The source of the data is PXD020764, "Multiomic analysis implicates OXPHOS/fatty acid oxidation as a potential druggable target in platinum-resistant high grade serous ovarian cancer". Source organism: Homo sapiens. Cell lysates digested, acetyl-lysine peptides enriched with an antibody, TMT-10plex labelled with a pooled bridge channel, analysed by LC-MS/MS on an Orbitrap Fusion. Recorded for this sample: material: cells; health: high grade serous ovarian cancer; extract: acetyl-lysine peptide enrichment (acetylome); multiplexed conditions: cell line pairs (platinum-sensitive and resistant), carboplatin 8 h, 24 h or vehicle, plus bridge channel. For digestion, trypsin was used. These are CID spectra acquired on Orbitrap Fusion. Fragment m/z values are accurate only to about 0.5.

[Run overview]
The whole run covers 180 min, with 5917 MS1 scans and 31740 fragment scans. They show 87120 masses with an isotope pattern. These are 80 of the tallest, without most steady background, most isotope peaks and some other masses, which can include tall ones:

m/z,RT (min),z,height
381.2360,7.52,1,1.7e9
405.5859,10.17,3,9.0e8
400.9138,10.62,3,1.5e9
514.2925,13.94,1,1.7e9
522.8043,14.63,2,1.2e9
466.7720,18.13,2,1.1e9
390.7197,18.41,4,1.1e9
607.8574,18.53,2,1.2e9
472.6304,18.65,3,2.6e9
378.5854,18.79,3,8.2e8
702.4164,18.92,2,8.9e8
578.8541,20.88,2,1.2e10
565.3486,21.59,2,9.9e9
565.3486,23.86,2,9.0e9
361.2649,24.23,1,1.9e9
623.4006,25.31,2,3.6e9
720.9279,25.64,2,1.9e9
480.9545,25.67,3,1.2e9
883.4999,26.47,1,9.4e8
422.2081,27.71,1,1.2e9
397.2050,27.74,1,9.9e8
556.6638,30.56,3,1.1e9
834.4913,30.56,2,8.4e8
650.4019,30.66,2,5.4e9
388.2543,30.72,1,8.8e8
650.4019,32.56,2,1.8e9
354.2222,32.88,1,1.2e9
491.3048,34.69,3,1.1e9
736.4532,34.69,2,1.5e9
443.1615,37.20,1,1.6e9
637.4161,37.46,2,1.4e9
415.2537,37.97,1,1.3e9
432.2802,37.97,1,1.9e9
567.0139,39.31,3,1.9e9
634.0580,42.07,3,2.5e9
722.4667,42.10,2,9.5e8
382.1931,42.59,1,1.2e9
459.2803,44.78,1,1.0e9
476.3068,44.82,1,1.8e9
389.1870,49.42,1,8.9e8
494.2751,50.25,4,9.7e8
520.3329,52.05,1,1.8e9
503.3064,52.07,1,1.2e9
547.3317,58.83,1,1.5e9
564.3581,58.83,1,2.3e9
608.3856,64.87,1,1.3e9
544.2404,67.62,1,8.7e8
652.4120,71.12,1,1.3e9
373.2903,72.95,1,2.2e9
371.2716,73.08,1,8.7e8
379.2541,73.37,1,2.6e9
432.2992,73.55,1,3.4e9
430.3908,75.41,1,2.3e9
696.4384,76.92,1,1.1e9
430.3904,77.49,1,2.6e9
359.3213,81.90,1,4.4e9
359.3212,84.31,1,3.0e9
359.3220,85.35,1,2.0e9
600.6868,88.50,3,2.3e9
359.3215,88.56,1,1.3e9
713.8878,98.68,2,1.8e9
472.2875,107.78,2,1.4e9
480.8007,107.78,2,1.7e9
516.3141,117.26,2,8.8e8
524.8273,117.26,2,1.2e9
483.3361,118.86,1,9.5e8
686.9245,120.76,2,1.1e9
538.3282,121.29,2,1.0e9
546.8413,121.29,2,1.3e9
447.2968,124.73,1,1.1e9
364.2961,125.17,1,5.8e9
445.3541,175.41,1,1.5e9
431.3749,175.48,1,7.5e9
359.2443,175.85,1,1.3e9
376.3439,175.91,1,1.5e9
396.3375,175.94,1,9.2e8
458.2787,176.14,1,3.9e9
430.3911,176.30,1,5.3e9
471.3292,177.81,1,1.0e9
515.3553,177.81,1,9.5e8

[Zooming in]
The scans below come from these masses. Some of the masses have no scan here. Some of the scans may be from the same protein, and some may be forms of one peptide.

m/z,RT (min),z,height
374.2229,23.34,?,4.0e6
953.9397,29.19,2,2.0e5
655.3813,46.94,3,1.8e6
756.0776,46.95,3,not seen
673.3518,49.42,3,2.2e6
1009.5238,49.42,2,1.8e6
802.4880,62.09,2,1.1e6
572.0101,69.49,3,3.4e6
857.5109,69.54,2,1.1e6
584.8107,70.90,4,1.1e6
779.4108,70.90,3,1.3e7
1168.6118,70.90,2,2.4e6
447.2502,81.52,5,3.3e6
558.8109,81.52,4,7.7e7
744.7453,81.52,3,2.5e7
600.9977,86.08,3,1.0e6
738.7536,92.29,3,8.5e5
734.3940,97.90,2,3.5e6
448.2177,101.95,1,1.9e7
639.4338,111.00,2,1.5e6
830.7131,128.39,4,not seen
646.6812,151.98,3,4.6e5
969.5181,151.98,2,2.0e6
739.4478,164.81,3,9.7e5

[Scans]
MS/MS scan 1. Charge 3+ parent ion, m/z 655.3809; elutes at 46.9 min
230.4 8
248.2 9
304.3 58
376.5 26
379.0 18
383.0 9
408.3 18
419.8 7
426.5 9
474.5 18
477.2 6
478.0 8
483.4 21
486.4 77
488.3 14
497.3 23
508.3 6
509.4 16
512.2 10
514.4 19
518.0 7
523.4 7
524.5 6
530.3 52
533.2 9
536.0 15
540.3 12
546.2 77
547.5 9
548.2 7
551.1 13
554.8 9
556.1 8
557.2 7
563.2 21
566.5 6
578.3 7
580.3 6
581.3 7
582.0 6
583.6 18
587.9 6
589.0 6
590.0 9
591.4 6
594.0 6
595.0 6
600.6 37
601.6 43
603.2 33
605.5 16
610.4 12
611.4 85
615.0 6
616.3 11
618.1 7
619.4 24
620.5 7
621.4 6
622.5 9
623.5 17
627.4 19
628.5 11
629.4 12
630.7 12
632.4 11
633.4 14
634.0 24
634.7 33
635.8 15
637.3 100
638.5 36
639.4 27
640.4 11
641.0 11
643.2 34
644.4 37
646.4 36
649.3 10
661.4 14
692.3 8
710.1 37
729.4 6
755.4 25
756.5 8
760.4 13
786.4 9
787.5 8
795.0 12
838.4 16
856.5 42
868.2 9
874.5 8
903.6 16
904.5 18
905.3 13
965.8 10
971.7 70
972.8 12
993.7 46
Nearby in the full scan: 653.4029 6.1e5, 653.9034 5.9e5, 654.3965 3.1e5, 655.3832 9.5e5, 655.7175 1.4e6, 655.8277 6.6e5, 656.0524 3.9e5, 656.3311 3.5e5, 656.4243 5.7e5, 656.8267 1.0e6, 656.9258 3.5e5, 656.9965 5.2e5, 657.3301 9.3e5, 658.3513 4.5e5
Annotated peaks: 376.5 [y_1], 661.4 [y_3], 760.4 [y_4], 874.5 [y_5], 971.7 [y_6], 554.8 [y_7^2], 605.5 [y_8^2], 514.4 [b_3], 627.4 [b_4], 755.4 [b_5], 856.5 [b_6], 993.7 [b_7], 603.2 [b_9^2], 710.1 [b_11^2], 795.0 [b_12^2], 610.4 [b_4-17], 419.8 [b_6-18^2], 486.4 [y_6^2 or a_3], 497.3 [b_7^2 or b_3-17], 546.2 [b_8^2 or y_2], 756.5 [b_5+i], 972.8 [y_6+i]
Interpretation: (tmt)-GVQLQTHPNVDK(ac)K(tmt)
Match probability: 99%
Competing matches: -

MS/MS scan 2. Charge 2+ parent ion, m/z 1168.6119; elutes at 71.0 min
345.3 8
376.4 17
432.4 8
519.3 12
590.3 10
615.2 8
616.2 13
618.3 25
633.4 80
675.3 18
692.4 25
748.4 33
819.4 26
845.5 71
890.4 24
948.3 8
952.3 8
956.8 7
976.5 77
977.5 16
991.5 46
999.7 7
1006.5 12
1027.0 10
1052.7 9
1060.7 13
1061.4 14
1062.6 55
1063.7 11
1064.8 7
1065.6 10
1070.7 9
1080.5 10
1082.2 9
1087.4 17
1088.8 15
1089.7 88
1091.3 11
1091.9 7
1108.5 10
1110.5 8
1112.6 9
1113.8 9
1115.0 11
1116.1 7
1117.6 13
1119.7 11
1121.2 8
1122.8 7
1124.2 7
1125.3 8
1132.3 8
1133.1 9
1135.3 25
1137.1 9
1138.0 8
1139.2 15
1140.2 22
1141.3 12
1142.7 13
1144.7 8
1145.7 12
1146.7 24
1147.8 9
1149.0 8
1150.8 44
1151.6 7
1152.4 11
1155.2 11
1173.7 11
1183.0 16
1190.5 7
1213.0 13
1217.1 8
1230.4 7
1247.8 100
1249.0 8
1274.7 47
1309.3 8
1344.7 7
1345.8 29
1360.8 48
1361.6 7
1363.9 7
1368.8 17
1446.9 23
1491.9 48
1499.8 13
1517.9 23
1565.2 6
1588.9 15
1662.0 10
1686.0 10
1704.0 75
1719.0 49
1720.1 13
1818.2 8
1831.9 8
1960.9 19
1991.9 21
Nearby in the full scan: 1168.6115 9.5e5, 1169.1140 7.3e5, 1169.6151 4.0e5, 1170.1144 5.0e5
Annotated peaks: 376.4 [y_1], 633.4 [y_3], 748.4 [y_4], 819.4 [y_5], 890.4 [y_6], 991.5 [y_7], 1062.6 [y_8], 1190.5 [y_9], 1247.8 [y_10], 1360.8 [y_11], 1491.9 [y_12], 1662.0 [y_13], 1719.0 [y_14], 1818.2 [y_15], 1991.9 [y_17], 345.3 [b_1], 432.4 [b_2], 519.3 [b_3], 618.3 [b_4], 675.3 [b_5], 845.5 [b_6], 976.5 [b_7], 1089.7 [b_8], 1146.7 [b_9], 1274.7 [b_10], 1345.8 [b_11], 1446.9 [b_12], 1517.9 [b_13], 1588.9 [b_14], 1704.0 [b_15], 1831.9 [b_16], 1960.9 [b_17], 1173.7 [y_9-17], 1499.8 [b_13-18], 1686.0 [b_15-18], 590.3 [a_4], 977.5 [b_7+i], 1063.7 [y_8+i], 1147.8 [b_9+i], 1720.1 [y_14+i]
Interpretation: (tmt)-DSSVGK(ac)MIGQATAADQEK(tmt)
Match probability: 99%
Competing matches: -

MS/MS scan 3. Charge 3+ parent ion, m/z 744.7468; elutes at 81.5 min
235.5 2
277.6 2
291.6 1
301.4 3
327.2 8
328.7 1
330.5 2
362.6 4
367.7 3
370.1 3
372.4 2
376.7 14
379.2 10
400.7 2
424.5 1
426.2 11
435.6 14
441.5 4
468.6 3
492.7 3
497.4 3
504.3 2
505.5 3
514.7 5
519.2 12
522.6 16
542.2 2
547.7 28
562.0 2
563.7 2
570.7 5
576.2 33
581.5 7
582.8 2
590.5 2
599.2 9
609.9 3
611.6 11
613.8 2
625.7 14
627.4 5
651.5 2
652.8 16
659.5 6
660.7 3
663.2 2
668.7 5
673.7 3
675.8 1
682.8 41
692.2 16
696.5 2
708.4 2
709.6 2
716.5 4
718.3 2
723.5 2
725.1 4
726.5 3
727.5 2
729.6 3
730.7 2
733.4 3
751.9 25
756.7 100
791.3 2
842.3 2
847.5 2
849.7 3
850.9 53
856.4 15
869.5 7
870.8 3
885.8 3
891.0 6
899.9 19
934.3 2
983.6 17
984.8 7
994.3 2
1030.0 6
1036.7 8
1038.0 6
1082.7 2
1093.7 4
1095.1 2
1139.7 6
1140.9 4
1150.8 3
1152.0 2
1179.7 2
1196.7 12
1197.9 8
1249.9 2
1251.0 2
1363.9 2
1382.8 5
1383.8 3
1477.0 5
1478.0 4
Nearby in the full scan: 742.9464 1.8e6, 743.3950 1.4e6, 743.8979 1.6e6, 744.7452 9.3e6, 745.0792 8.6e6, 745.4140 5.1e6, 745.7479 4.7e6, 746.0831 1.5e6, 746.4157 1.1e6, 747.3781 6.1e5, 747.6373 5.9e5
Annotated peaks: 435.6 [y_3], 522.6 [y_4], 659.5 [y_5], 756.7 [y_6], 983.6 [y_8], 542.2 [y_9^2], 570.7 [y_10^2], 1196.7 [y_11], 599.2 [y_11^2], 692.2 [y_12^2], 367.7 [b_1], 468.6 [b_2], 652.8 [b_4], 327.2 [b_4^2], 751.9 [b_5], 376.7 [b_5^2], 850.9 [b_6], 426.2 [b_6^2], 1036.7 [b_7], 519.2 [b_7^2], 547.7 [b_8^2], 576.2 [b_9^2], 625.7 [b_10^2], 682.8 [b_11^2], 1477.0 [b_12], 856.4 [b_14^2], 899.9 [b_15^2], 1030.0 [b_17^2], 660.7 [y_5+i], 984.8 [y_8+i], 1478.0 [b_12+i]
Interpretation: (tmt)-HTIAVVWGGVNIPHSPYR
Match probability: 99%
Competing matches: -

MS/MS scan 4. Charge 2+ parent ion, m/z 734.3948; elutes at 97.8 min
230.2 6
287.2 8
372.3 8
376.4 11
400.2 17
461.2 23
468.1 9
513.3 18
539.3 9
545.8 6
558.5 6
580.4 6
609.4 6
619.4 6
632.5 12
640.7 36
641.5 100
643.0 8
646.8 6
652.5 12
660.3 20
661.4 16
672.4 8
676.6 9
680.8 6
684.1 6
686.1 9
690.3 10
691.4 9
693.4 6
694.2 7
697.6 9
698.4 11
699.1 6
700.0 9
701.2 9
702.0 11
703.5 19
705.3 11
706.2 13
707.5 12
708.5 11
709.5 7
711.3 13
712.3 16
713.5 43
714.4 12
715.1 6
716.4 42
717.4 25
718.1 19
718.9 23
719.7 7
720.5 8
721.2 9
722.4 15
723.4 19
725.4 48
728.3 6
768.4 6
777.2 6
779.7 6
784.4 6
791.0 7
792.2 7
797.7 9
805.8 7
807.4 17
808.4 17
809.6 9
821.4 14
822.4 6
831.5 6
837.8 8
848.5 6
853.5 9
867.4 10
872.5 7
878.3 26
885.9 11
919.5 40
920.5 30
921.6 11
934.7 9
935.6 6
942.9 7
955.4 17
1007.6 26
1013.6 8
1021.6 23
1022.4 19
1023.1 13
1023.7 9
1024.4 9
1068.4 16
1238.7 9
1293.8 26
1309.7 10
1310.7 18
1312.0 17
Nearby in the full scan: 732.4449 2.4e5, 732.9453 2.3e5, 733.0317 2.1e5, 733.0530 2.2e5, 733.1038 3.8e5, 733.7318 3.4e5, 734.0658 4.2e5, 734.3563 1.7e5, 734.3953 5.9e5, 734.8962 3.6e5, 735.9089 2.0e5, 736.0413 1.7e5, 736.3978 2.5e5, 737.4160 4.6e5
Annotated peaks: 461.2 [y_4], 808.4 [y_7], 955.4 [y_8], 1068.4 [y_9], 287.2 [b_1], 400.2 [b_2], 513.3 [b_3], 660.3 [b_4], 807.4 [b_5], 1007.6 [b_7], 1293.8 [b_10], 372.3 [a_2], 632.5 [a_4], 725.4 [precursor-18^2]
Interpretation: (tmt)-GLLFFAENGDR
Match probability: 99%
Competing matches: -

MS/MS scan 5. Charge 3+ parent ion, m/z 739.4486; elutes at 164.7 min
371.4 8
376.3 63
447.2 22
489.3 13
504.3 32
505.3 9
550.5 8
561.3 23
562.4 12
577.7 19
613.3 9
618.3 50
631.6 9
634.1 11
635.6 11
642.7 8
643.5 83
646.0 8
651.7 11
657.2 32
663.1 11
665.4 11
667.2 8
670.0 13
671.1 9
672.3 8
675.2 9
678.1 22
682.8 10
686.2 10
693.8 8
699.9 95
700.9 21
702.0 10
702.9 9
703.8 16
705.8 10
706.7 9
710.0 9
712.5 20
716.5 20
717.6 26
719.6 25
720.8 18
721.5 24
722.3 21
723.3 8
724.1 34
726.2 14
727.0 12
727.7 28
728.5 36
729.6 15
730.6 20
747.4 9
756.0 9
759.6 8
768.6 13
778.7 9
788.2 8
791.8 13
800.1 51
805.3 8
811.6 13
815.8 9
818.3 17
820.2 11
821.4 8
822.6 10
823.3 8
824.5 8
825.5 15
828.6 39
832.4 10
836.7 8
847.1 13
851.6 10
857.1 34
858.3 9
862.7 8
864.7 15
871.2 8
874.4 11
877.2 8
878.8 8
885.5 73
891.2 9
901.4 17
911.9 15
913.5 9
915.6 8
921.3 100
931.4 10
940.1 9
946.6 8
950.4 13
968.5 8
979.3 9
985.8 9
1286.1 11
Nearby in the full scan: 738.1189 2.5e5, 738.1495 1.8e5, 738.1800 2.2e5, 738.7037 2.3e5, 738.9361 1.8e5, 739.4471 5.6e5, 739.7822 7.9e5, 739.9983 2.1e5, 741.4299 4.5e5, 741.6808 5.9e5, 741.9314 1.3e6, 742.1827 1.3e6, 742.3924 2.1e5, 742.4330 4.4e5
Annotated peaks: 376.3 [y_1], 504.3 [y_3], 561.3 [y_4], 618.3 [y_5], 747.4 [y_6], 836.7 [y_15^2], 901.4 [b_7], 643.5 [b_10^2], 699.9 [b_11^2], 800.1 [b_13^2], 828.6 [b_14^2], 857.1 [b_15^2], 885.5 [b_16^2], 921.3 [b_17^2], 913.5 [y_8-18], 505.3 [y_3+i]
Interpretation: (tmt)-TTLTAAITK(ac)ILAEGGGAK(tmt)
Match probability: 99%
Competing matches: -

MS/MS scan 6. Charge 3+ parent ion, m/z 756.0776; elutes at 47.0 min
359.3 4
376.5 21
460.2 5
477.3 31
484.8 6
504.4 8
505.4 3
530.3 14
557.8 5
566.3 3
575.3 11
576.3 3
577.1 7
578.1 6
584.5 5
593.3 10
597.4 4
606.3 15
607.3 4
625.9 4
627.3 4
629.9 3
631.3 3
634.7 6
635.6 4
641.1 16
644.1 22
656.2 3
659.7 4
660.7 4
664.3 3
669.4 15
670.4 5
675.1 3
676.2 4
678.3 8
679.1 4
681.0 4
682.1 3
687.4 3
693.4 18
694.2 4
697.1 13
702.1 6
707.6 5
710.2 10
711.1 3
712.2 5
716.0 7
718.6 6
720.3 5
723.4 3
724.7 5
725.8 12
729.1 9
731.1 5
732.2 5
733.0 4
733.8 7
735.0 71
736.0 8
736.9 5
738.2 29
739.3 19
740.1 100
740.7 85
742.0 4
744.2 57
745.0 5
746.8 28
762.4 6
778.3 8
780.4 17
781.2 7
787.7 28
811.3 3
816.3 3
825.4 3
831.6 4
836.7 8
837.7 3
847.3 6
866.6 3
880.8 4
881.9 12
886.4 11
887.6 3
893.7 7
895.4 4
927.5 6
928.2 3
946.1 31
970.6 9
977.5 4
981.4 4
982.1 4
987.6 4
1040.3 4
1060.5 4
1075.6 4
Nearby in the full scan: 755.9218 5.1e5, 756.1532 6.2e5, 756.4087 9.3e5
Annotated peaks: 376.5 [y_1], 477.3 [y_2], 606.3 [y_3], 693.4 [y_4], 780.4 [y_5], 641.1 [y_10^2], 725.8 [y_11^2], 593.3 [b_9^2], 744.2 [b_12^2], 787.7 [b_13^2], 946.1 [b_16^2], 678.3 [b_11-18^2], 735.0 [b_12-18^2], 644.1 [b_10^2 or b_4], 607.3 [y_3+i], 694.2 [y_4+i]
Interpretation: (tmt)-ETPSATK(ac)QATSISSETK(tmt)
Match probability: 99%
Competing matches: -

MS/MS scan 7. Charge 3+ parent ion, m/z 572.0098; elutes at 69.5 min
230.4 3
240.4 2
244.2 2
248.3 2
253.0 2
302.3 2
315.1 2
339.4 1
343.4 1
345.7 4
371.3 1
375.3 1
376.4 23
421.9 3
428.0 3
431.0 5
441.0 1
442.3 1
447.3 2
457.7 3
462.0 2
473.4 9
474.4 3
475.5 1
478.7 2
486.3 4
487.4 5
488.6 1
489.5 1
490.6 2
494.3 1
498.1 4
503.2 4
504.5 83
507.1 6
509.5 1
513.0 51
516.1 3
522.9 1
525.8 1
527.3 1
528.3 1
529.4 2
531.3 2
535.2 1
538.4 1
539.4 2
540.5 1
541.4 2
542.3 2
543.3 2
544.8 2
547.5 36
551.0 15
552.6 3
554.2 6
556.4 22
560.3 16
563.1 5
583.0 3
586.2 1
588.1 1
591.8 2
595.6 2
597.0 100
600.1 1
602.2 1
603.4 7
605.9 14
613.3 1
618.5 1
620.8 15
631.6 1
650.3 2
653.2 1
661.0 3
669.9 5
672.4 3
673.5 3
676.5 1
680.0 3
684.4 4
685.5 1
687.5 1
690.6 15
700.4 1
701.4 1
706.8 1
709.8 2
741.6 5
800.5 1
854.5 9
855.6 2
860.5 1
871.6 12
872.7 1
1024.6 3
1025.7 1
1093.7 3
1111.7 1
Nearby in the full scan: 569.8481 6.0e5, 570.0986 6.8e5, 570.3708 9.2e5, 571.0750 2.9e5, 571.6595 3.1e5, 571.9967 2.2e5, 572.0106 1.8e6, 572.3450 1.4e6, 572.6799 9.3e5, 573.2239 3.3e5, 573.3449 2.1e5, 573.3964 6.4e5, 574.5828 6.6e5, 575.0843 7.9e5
Annotated peaks: 376.4 [y_1], 504.5 [y_2], 603.4 [y_3], 690.6 [y_4], 431.0 [y_5^2], 516.1 [y_7^2], 684.4 [b_4], 741.6 [b_5], 854.5 [b_6], 428.0 [b_6^2], 1024.6 [b_7], 513.0 [b_7^2], 556.4 [b_8^2], 605.9 [b_9^2], 673.5 [y_4-17], 1093.7 [b_8-18], 547.5 [b_8-18^2], 597.0 [b_9-18^2], 685.5 [b_4+i], 855.6 [b_6+i], 1025.7 [b_7+i]
Interpretation: (tmt)-DPELGLK(ac)SVQK(tmt)
Match probability: 99%
Competing matches: -

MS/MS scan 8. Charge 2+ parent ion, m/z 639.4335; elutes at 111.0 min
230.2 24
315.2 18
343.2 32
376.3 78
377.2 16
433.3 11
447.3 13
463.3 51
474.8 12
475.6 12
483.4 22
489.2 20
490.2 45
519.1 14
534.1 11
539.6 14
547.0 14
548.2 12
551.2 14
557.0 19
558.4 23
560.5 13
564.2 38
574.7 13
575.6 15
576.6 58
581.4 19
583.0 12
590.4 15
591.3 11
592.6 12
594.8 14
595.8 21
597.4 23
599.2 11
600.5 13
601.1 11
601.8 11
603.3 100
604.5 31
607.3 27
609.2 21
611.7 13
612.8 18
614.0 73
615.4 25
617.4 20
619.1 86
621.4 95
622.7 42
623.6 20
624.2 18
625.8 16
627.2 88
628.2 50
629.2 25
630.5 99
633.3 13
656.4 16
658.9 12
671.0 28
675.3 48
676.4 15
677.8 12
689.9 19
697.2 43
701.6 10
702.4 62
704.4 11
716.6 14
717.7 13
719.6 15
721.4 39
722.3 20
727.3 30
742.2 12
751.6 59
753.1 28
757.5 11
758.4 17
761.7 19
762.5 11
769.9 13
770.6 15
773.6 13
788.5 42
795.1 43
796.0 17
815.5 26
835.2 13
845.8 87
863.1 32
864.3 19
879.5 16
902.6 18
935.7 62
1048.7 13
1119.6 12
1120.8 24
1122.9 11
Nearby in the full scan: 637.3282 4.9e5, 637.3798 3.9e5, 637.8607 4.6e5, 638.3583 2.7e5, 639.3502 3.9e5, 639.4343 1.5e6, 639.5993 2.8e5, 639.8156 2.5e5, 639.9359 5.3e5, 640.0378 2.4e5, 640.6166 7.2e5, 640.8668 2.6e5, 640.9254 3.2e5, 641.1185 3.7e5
Annotated peaks: 376.3 [y_1], 463.3 [y_2], 576.6 [y_3], 675.3 [y_4], 788.5 [y_5], 935.7 [y_6], 343.2 [b_1], 490.2 [b_2], 603.3 [b_3], 702.4 [b_4], 815.5 [b_5], 902.6 [b_6], 558.4 [y_3-18], 315.2 [a_1], 630.5 [precursor-18^2], 377.2 [y_1+i], 604.5 [b_3+i], 676.4 [y_4+i]
Interpretation: (tmt)-IFLVISK(tmt)
Match probability: 99%
Competing matches: -

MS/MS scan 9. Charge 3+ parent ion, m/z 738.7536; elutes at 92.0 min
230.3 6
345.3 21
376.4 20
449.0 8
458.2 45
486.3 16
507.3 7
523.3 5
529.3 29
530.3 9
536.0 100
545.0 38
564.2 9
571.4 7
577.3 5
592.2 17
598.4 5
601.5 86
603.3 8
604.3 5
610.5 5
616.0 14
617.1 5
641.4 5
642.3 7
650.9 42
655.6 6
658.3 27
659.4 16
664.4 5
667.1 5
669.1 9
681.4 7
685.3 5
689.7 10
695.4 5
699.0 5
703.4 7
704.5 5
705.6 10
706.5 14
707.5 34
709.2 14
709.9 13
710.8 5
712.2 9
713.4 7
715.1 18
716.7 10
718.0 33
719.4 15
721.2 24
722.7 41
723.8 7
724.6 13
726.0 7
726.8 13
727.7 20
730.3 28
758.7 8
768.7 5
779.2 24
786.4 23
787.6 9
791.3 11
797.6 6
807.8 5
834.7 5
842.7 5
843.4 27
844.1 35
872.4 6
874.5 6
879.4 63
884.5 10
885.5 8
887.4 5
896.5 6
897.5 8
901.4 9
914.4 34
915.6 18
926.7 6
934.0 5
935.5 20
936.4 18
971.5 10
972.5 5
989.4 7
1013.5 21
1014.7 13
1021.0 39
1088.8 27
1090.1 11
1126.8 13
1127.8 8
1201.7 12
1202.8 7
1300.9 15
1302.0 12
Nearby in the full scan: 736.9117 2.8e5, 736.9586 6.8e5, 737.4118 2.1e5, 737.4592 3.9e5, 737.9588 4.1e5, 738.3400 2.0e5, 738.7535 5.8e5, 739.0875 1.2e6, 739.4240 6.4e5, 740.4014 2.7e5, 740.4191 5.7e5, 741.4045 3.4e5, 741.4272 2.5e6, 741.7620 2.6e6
Annotated peaks: 345.3 [y_2], 458.2 [y_3], 529.3 [y_4], 658.3 [y_5], 786.4 [y_6], 914.4 [y_7], 1013.5 [y_8], 507.3 [y_8^2], 564.2 [y_9^2], 376.4 [y_9^3], 571.4 [b_4], 791.3 [b_6], 989.4 [b_8], 545.0 [b_9^2], 1201.7 [b_10], 601.5 [b_10^2], 650.9 [b_11^2], 715.1 [b_12^2], 779.2 [b_13^2], 843.4 [b_14^2], 935.5 [b_16^2], 1021.0 [b_17^2], 896.5 [y_7-18], 897.5 [y_7-17], 703.4 [y_12-18^2], 971.5 [b_8-18], 536.0 [b_9-18^2], 879.4 [y_15^2 or b_15^2], 530.3 [y_4+i], 787.6 [y_6+i], 915.6 [y_7+i], 1014.7 [y_8+i], 1202.8 [b_10+i]
Interpretation: (tmt)-LGGNYGPTVLVQQEALK(ac)R
Match probability: 99%
Competing matches: -

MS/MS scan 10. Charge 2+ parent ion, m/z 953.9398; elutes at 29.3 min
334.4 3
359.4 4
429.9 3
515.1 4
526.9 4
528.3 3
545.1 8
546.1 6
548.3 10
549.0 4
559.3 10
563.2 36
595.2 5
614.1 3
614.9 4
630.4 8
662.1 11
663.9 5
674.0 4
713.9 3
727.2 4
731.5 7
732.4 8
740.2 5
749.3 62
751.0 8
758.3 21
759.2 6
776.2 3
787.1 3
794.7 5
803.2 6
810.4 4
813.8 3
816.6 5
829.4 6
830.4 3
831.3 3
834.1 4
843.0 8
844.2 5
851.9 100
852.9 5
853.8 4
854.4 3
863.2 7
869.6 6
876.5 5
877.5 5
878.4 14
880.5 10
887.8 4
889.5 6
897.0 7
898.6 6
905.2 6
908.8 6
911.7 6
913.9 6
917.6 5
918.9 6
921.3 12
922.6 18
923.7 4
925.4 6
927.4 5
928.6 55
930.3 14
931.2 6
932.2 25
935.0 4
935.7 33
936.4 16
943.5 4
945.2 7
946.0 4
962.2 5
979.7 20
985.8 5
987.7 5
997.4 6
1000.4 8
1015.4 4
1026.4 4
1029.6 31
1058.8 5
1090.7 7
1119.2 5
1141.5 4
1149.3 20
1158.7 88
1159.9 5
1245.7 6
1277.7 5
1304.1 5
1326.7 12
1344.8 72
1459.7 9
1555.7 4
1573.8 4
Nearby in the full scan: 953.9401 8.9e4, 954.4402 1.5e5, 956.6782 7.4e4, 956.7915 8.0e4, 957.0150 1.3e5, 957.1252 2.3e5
Annotated peaks: 563.2 [y_5], 662.1 [y_6], 749.3 [y_7], 878.4 [y_8], 979.7 [y_9], 1149.3 [y_10], 559.3 [b_3], 630.4 [b_4], 758.3 [b_5], 928.6 [b_6], 1029.6 [b_7], 1158.7 [b_8], 1245.7 [b_9], 1344.8 [b_10], 1459.7 [b_11], 1573.8 [b_12], 851.9 [b_13^2], 880.5 [b_14^2], 732.4 [y_7-17], 1326.7 [b_10-18], 1555.7 [b_12-18], 759.2 [b_5+i], 1159.9 [b_8+i]
Interpretation: (tmt)-AEEAQK(ac)TESVDNEGE
Match probability: 99%
Competing matches: -

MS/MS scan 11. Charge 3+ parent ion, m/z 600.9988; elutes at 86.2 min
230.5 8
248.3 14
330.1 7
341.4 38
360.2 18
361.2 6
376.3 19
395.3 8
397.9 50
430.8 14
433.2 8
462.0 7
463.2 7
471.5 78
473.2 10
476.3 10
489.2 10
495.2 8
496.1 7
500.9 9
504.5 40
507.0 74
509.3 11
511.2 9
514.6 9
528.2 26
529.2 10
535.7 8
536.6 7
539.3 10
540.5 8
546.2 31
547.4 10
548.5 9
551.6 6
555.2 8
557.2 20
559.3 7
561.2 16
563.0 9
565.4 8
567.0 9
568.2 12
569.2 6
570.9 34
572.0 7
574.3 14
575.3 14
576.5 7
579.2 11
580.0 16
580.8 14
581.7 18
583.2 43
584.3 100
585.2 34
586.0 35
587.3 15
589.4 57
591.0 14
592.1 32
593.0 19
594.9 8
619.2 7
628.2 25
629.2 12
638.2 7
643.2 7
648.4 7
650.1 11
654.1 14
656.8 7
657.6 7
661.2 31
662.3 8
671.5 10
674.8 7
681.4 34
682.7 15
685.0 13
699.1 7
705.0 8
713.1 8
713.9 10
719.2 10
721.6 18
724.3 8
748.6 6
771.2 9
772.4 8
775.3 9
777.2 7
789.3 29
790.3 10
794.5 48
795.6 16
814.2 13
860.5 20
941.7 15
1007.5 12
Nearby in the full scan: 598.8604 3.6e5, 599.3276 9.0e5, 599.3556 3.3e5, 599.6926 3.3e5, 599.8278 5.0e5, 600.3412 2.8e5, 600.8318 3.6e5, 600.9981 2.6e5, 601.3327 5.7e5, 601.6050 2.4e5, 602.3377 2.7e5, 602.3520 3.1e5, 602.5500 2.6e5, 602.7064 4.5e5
Annotated peaks: 360.2 [y_3], 489.2 [y_4], 546.2 [y_5], 661.2 [y_6], 789.3 [y_7], 395.3 [y_7^2], 430.8 [y_8^2], 1007.5 [y_9], 504.5 [y_9^2], 561.2 [y_10^2], 511.2 [b_3], 681.4 [b_4], 341.4 [b_4^2], 794.5 [b_5], 397.9 [b_5^2], 471.5 [b_6^2], 507.0 [b_7^2], 570.9 [b_8^2], 656.8 [b_10^2], 721.6 [b_11^2], 814.2 [b_13^2], 528.2 [y_5-18], 643.2 [y_6-18], 547.4 [y_5+i], 662.3 [y_6+i], 790.3 [y_7+i], 795.6 [b_5+i]
Interpretation: (tmt)-APLK(ac)IFAQDGEGQR
Match probability: 99%
Competing matches: -

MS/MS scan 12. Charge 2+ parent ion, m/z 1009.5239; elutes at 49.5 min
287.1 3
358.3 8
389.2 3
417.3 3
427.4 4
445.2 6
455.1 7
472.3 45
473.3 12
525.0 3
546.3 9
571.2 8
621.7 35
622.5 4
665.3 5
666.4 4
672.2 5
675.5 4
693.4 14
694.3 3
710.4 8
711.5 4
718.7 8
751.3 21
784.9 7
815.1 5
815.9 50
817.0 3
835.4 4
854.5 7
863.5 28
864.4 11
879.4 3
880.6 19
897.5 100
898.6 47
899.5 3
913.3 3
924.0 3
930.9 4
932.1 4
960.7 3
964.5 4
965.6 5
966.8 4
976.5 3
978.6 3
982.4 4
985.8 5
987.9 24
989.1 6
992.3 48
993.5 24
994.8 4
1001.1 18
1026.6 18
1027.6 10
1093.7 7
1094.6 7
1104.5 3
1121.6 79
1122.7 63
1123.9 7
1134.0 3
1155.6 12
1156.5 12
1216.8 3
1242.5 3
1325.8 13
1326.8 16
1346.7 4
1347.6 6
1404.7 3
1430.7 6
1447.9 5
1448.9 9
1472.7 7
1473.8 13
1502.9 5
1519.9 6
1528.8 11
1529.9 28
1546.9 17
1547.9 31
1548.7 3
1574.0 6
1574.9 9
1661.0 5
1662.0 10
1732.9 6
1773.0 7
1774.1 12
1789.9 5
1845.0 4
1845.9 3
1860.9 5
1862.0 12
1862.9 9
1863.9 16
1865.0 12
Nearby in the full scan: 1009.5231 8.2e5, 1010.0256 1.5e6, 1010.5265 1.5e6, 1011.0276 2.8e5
Annotated peaks: 472.3 [y_4], 897.5 [y_8], 1026.6 [y_9], 1155.6 [y_10], 1325.8 [y_11], 1472.7 [y_12], 1574.0 [y_13], 1661.0 [y_14], 287.1 [b_1], 445.2 [b_3], 546.3 [b_4], 693.4 [b_5], 863.5 [b_6], 1121.6 [b_8], 1346.7 [b_10], 1447.9 [b_11], 1546.9 [b_12], 1773.0 [b_14], 427.4 [b_3-18], 675.5 [b_5-18], 1430.7 [b_11-17], 1528.8 [b_12-18], 1529.9 [b_12-17], 417.3 [a_3], 1093.7 [a_8], 473.3 [y_4+i], 694.3 [b_5+i], 864.4 [b_6+i], 898.6 [y_8+i], 1027.6 [y_9+i], 1122.7 [b_8+i]
Interpretation: (tmt)-GASTFK(ac)EEPQTVPEAR
Match probability: 99%
Competing matches: -

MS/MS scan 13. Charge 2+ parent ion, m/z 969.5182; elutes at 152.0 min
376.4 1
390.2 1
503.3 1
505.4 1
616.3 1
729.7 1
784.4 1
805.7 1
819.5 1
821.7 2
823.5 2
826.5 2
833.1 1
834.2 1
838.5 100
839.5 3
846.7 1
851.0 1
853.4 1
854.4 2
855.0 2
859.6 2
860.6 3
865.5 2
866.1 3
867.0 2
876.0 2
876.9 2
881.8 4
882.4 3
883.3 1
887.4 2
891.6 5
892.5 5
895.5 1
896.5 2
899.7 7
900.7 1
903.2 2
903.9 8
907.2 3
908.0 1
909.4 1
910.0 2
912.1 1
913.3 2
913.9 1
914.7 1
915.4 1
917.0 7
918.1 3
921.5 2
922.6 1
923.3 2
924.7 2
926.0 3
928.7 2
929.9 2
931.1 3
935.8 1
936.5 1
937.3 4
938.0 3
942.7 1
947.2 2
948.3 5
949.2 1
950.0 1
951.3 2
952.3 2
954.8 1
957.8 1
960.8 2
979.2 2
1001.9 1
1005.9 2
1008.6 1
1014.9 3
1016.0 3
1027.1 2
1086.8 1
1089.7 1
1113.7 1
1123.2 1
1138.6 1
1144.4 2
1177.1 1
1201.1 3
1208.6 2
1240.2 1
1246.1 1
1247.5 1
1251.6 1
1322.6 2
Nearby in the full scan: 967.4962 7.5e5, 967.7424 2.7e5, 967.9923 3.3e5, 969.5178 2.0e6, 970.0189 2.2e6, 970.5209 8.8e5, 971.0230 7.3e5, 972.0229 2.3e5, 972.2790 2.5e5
Annotated peaks: no ion series assigned
Interpretation: (tmt)-C(cam)LLNNYMIWNLVR
Match probability: 90%
Competing matches: -

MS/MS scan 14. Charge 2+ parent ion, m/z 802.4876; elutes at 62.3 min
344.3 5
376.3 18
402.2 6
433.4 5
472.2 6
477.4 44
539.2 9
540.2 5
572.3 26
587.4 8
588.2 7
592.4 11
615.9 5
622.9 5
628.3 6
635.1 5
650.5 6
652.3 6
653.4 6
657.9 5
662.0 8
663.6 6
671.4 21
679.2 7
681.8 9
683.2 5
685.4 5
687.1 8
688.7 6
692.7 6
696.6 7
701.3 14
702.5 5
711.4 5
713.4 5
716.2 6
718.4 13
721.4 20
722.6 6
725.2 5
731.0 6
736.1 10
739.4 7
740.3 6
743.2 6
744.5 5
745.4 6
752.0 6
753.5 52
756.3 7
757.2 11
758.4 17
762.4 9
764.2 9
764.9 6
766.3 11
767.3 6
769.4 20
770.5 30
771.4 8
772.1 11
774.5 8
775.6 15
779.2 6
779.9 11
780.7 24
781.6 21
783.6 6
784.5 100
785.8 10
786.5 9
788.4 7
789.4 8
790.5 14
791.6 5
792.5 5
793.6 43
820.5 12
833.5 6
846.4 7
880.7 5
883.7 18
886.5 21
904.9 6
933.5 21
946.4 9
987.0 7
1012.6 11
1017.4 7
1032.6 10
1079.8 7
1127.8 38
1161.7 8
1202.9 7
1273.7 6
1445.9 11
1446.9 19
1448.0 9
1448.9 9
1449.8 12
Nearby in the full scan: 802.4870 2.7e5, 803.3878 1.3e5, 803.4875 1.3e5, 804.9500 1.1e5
Annotated peaks: 376.3 [y_1], 477.4 [y_2], 592.4 [y_3], 721.4 [y_4], 820.5 [y_5], 933.5 [y_6], 1032.6 [y_7], 1273.7 [y_9], 402.2 [b_2], 572.3 [b_3], 671.4 [b_4], 784.5 [b_5], 883.7 [b_6], 1012.6 [b_7], 1127.8 [b_8], 653.4 [b_4-18], 793.6 [precursor-18^2]
Interpretation: (tmt)-TAK(ac)VLVEDTK(tmt)
Match probability: 99%
Competing matches: -

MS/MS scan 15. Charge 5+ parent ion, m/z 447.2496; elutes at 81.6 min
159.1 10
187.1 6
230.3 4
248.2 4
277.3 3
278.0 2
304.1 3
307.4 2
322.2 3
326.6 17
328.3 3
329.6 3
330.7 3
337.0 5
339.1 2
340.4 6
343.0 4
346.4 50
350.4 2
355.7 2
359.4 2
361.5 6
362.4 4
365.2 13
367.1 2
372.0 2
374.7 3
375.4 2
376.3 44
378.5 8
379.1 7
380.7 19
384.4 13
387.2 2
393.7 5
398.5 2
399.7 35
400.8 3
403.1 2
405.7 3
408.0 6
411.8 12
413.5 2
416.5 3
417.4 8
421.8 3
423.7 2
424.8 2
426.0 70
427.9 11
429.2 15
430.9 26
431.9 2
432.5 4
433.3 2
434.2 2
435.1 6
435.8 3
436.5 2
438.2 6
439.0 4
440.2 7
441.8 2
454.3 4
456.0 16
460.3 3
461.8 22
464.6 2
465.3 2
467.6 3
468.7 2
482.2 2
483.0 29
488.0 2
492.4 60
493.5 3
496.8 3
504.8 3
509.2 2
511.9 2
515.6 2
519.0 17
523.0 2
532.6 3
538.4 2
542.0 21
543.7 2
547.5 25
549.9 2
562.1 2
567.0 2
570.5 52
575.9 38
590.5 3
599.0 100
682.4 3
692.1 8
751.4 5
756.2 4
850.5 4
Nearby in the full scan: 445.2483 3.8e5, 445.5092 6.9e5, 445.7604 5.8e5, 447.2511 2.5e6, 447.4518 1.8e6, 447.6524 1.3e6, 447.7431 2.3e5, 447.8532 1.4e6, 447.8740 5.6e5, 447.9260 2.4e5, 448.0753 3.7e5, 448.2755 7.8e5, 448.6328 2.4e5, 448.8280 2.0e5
Same neutral mass as scan 3, at another charge and at about the same time. Shared peaks include that scan's b_6, b_6^2, b_7^2, b_8^2, b_9^2, y_9^2, y_10^2 and y_11^2.
Annotated peaks: 492.4 [y_8^2], 542.0 [y_9^2], 570.5 [y_10^2], 380.7 [y_10^3], 599.0 [y_11^2], 399.7 [y_11^3], 461.8 [y_12^3], 326.6 [b_4^2], 751.4 [b_5], 376.3 [b_5^2], 850.5 [b_6], 426.0 [b_6^2], 519.0 [b_7^2], 547.5 [b_8^2], 575.9 [b_9^2], 159.1 [Imm-W]
Interpretation: (tmt)-HTIAVVWGGVNIPHSPYR
Match probability: 98%
Competing matches: -

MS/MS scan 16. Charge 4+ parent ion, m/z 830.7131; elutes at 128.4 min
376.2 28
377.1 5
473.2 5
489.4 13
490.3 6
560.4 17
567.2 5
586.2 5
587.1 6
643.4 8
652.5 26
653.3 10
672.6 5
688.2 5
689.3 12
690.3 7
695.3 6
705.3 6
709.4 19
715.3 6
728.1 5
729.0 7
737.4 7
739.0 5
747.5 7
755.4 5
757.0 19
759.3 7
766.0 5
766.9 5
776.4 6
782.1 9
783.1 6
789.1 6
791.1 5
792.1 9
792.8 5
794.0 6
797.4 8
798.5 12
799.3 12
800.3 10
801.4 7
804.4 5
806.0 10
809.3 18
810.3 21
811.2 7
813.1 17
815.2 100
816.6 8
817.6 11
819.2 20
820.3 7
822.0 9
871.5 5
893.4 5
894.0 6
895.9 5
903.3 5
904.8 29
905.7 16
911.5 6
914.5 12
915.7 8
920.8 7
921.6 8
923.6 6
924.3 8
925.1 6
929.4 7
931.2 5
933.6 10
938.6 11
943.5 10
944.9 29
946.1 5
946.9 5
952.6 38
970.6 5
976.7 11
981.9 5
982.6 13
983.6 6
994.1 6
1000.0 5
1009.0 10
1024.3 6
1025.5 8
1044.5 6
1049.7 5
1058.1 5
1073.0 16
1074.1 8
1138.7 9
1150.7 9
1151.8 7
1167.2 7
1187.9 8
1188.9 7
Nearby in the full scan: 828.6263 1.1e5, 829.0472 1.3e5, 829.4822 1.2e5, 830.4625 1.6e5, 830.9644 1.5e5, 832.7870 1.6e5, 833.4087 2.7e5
Annotated peaks: 376.2 [y_1], 489.4 [y_2], 560.4 [y_3], 689.3 [y_4], 817.6 [y_5], 1044.5 [y_7], 1009.0 [y_17^2], 822.0 [y_20^3], 586.2 [b_3], 643.4 [b_4], 970.6 [b_8], 652.5 [b_10^2], 904.8 [b_15^2], 377.1 [y_1+i], 490.3 [y_2+i]
Interpretation: (tmt)-AWVGGVGNYK(ac)LGGNYGPTVLVQQEALK(tmt) selected as M+1
Match probability: 85%
Competing matches: (tmt)-AWVGGVGNYK(ac)LGGN(deam)YGPTVLVQQEALK(tmt) (10%)

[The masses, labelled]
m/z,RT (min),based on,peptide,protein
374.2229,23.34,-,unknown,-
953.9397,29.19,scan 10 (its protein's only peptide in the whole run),(tmt)-AEEAQK(ac)TESVDNEGE,HMGN3 (rests on one peptide)
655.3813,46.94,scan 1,(tmt)-GVQLQTHPNVDK(ac)K(tmt),ARCN1
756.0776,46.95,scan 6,(tmt)-ETPSATK(ac)QATSISSETK(tmt),MSH6
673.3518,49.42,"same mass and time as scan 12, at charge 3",(tmt)-GASTFK(ac)EEPQTVPEAR,JUNB
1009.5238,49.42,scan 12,(tmt)-GASTFK(ac)EEPQTVPEAR,JUNB
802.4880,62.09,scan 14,(tmt)-TAK(ac)VLVEDTK(tmt),TLN1
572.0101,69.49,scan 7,(tmt)-DPELGLK(ac)SVQK(tmt),TUFM
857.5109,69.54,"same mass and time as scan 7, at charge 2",(tmt)-DPELGLK(ac)SVQK(tmt),TUFM
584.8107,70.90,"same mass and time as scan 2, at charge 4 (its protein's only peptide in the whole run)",(tmt)-DSSVGK(ac)MIGQATAADQEK(tmt),MLLT11 (rests on one peptide)
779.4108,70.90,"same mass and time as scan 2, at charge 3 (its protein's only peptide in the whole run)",(tmt)-DSSVGK(ac)MIGQATAADQEK(tmt),MLLT11 (rests on one peptide)
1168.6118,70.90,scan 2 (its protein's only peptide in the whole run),(tmt)-DSSVGK(ac)MIGQATAADQEK(tmt),MLLT11 (rests on one peptide)
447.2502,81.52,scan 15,(tmt)-HTIAVVWGGVNIPHSPYR,FLNB
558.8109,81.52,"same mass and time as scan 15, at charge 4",(tmt)-HTIAVVWGGVNIPHSPYR,FLNB
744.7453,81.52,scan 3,(tmt)-HTIAVVWGGVNIPHSPYR,FLNB
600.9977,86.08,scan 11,(tmt)-APLK(ac)IFAQDGEGQR,FLNB
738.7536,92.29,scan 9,(tmt)-LGGNYGPTVLVQQEALK(ac)R,BCAT2
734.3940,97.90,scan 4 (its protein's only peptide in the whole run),(tmt)-GLLFFAENGDR,LAMA3 (rests on one peptide)
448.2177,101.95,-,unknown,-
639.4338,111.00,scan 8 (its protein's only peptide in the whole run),(tmt)-IFLVISK(tmt),RBM45 (rests on one peptide)
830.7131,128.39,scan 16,(tmt)-AWVGGVGNYK(ac)LGGNYGPTVLVQQEALK(tmt) selected as M+1,BCAT2
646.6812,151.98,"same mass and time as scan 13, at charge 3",(tmt)-C(cam)LLNNYMIWNLVR,ECE1
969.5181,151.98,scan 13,(tmt)-C(cam)LLNNYMIWNLVR,ECE1
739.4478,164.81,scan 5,(tmt)-TTLTAAITK(ac)ILAEGGGAK(tmt),TUFM

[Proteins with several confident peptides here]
- Scans 3, 11 and 15: 2 peptides of Filamin-B (FLNB, O75369). These scans cover residues 678-691 and 716-733 of its 2602 residues.
- Scans 5 and 7: 2 peptides of Elongation factor Tu, mitochondrial (TUFM, P49411). These scans cover residues 74-91 and 231-241 of its 455 residues.
- Scans 9 and 16: 2 peptides of Branched-chain-amino-acid aminotransferase, mitochondrial (BCAT2, O15382). These scans cover residues 220-247 of its 392 residues.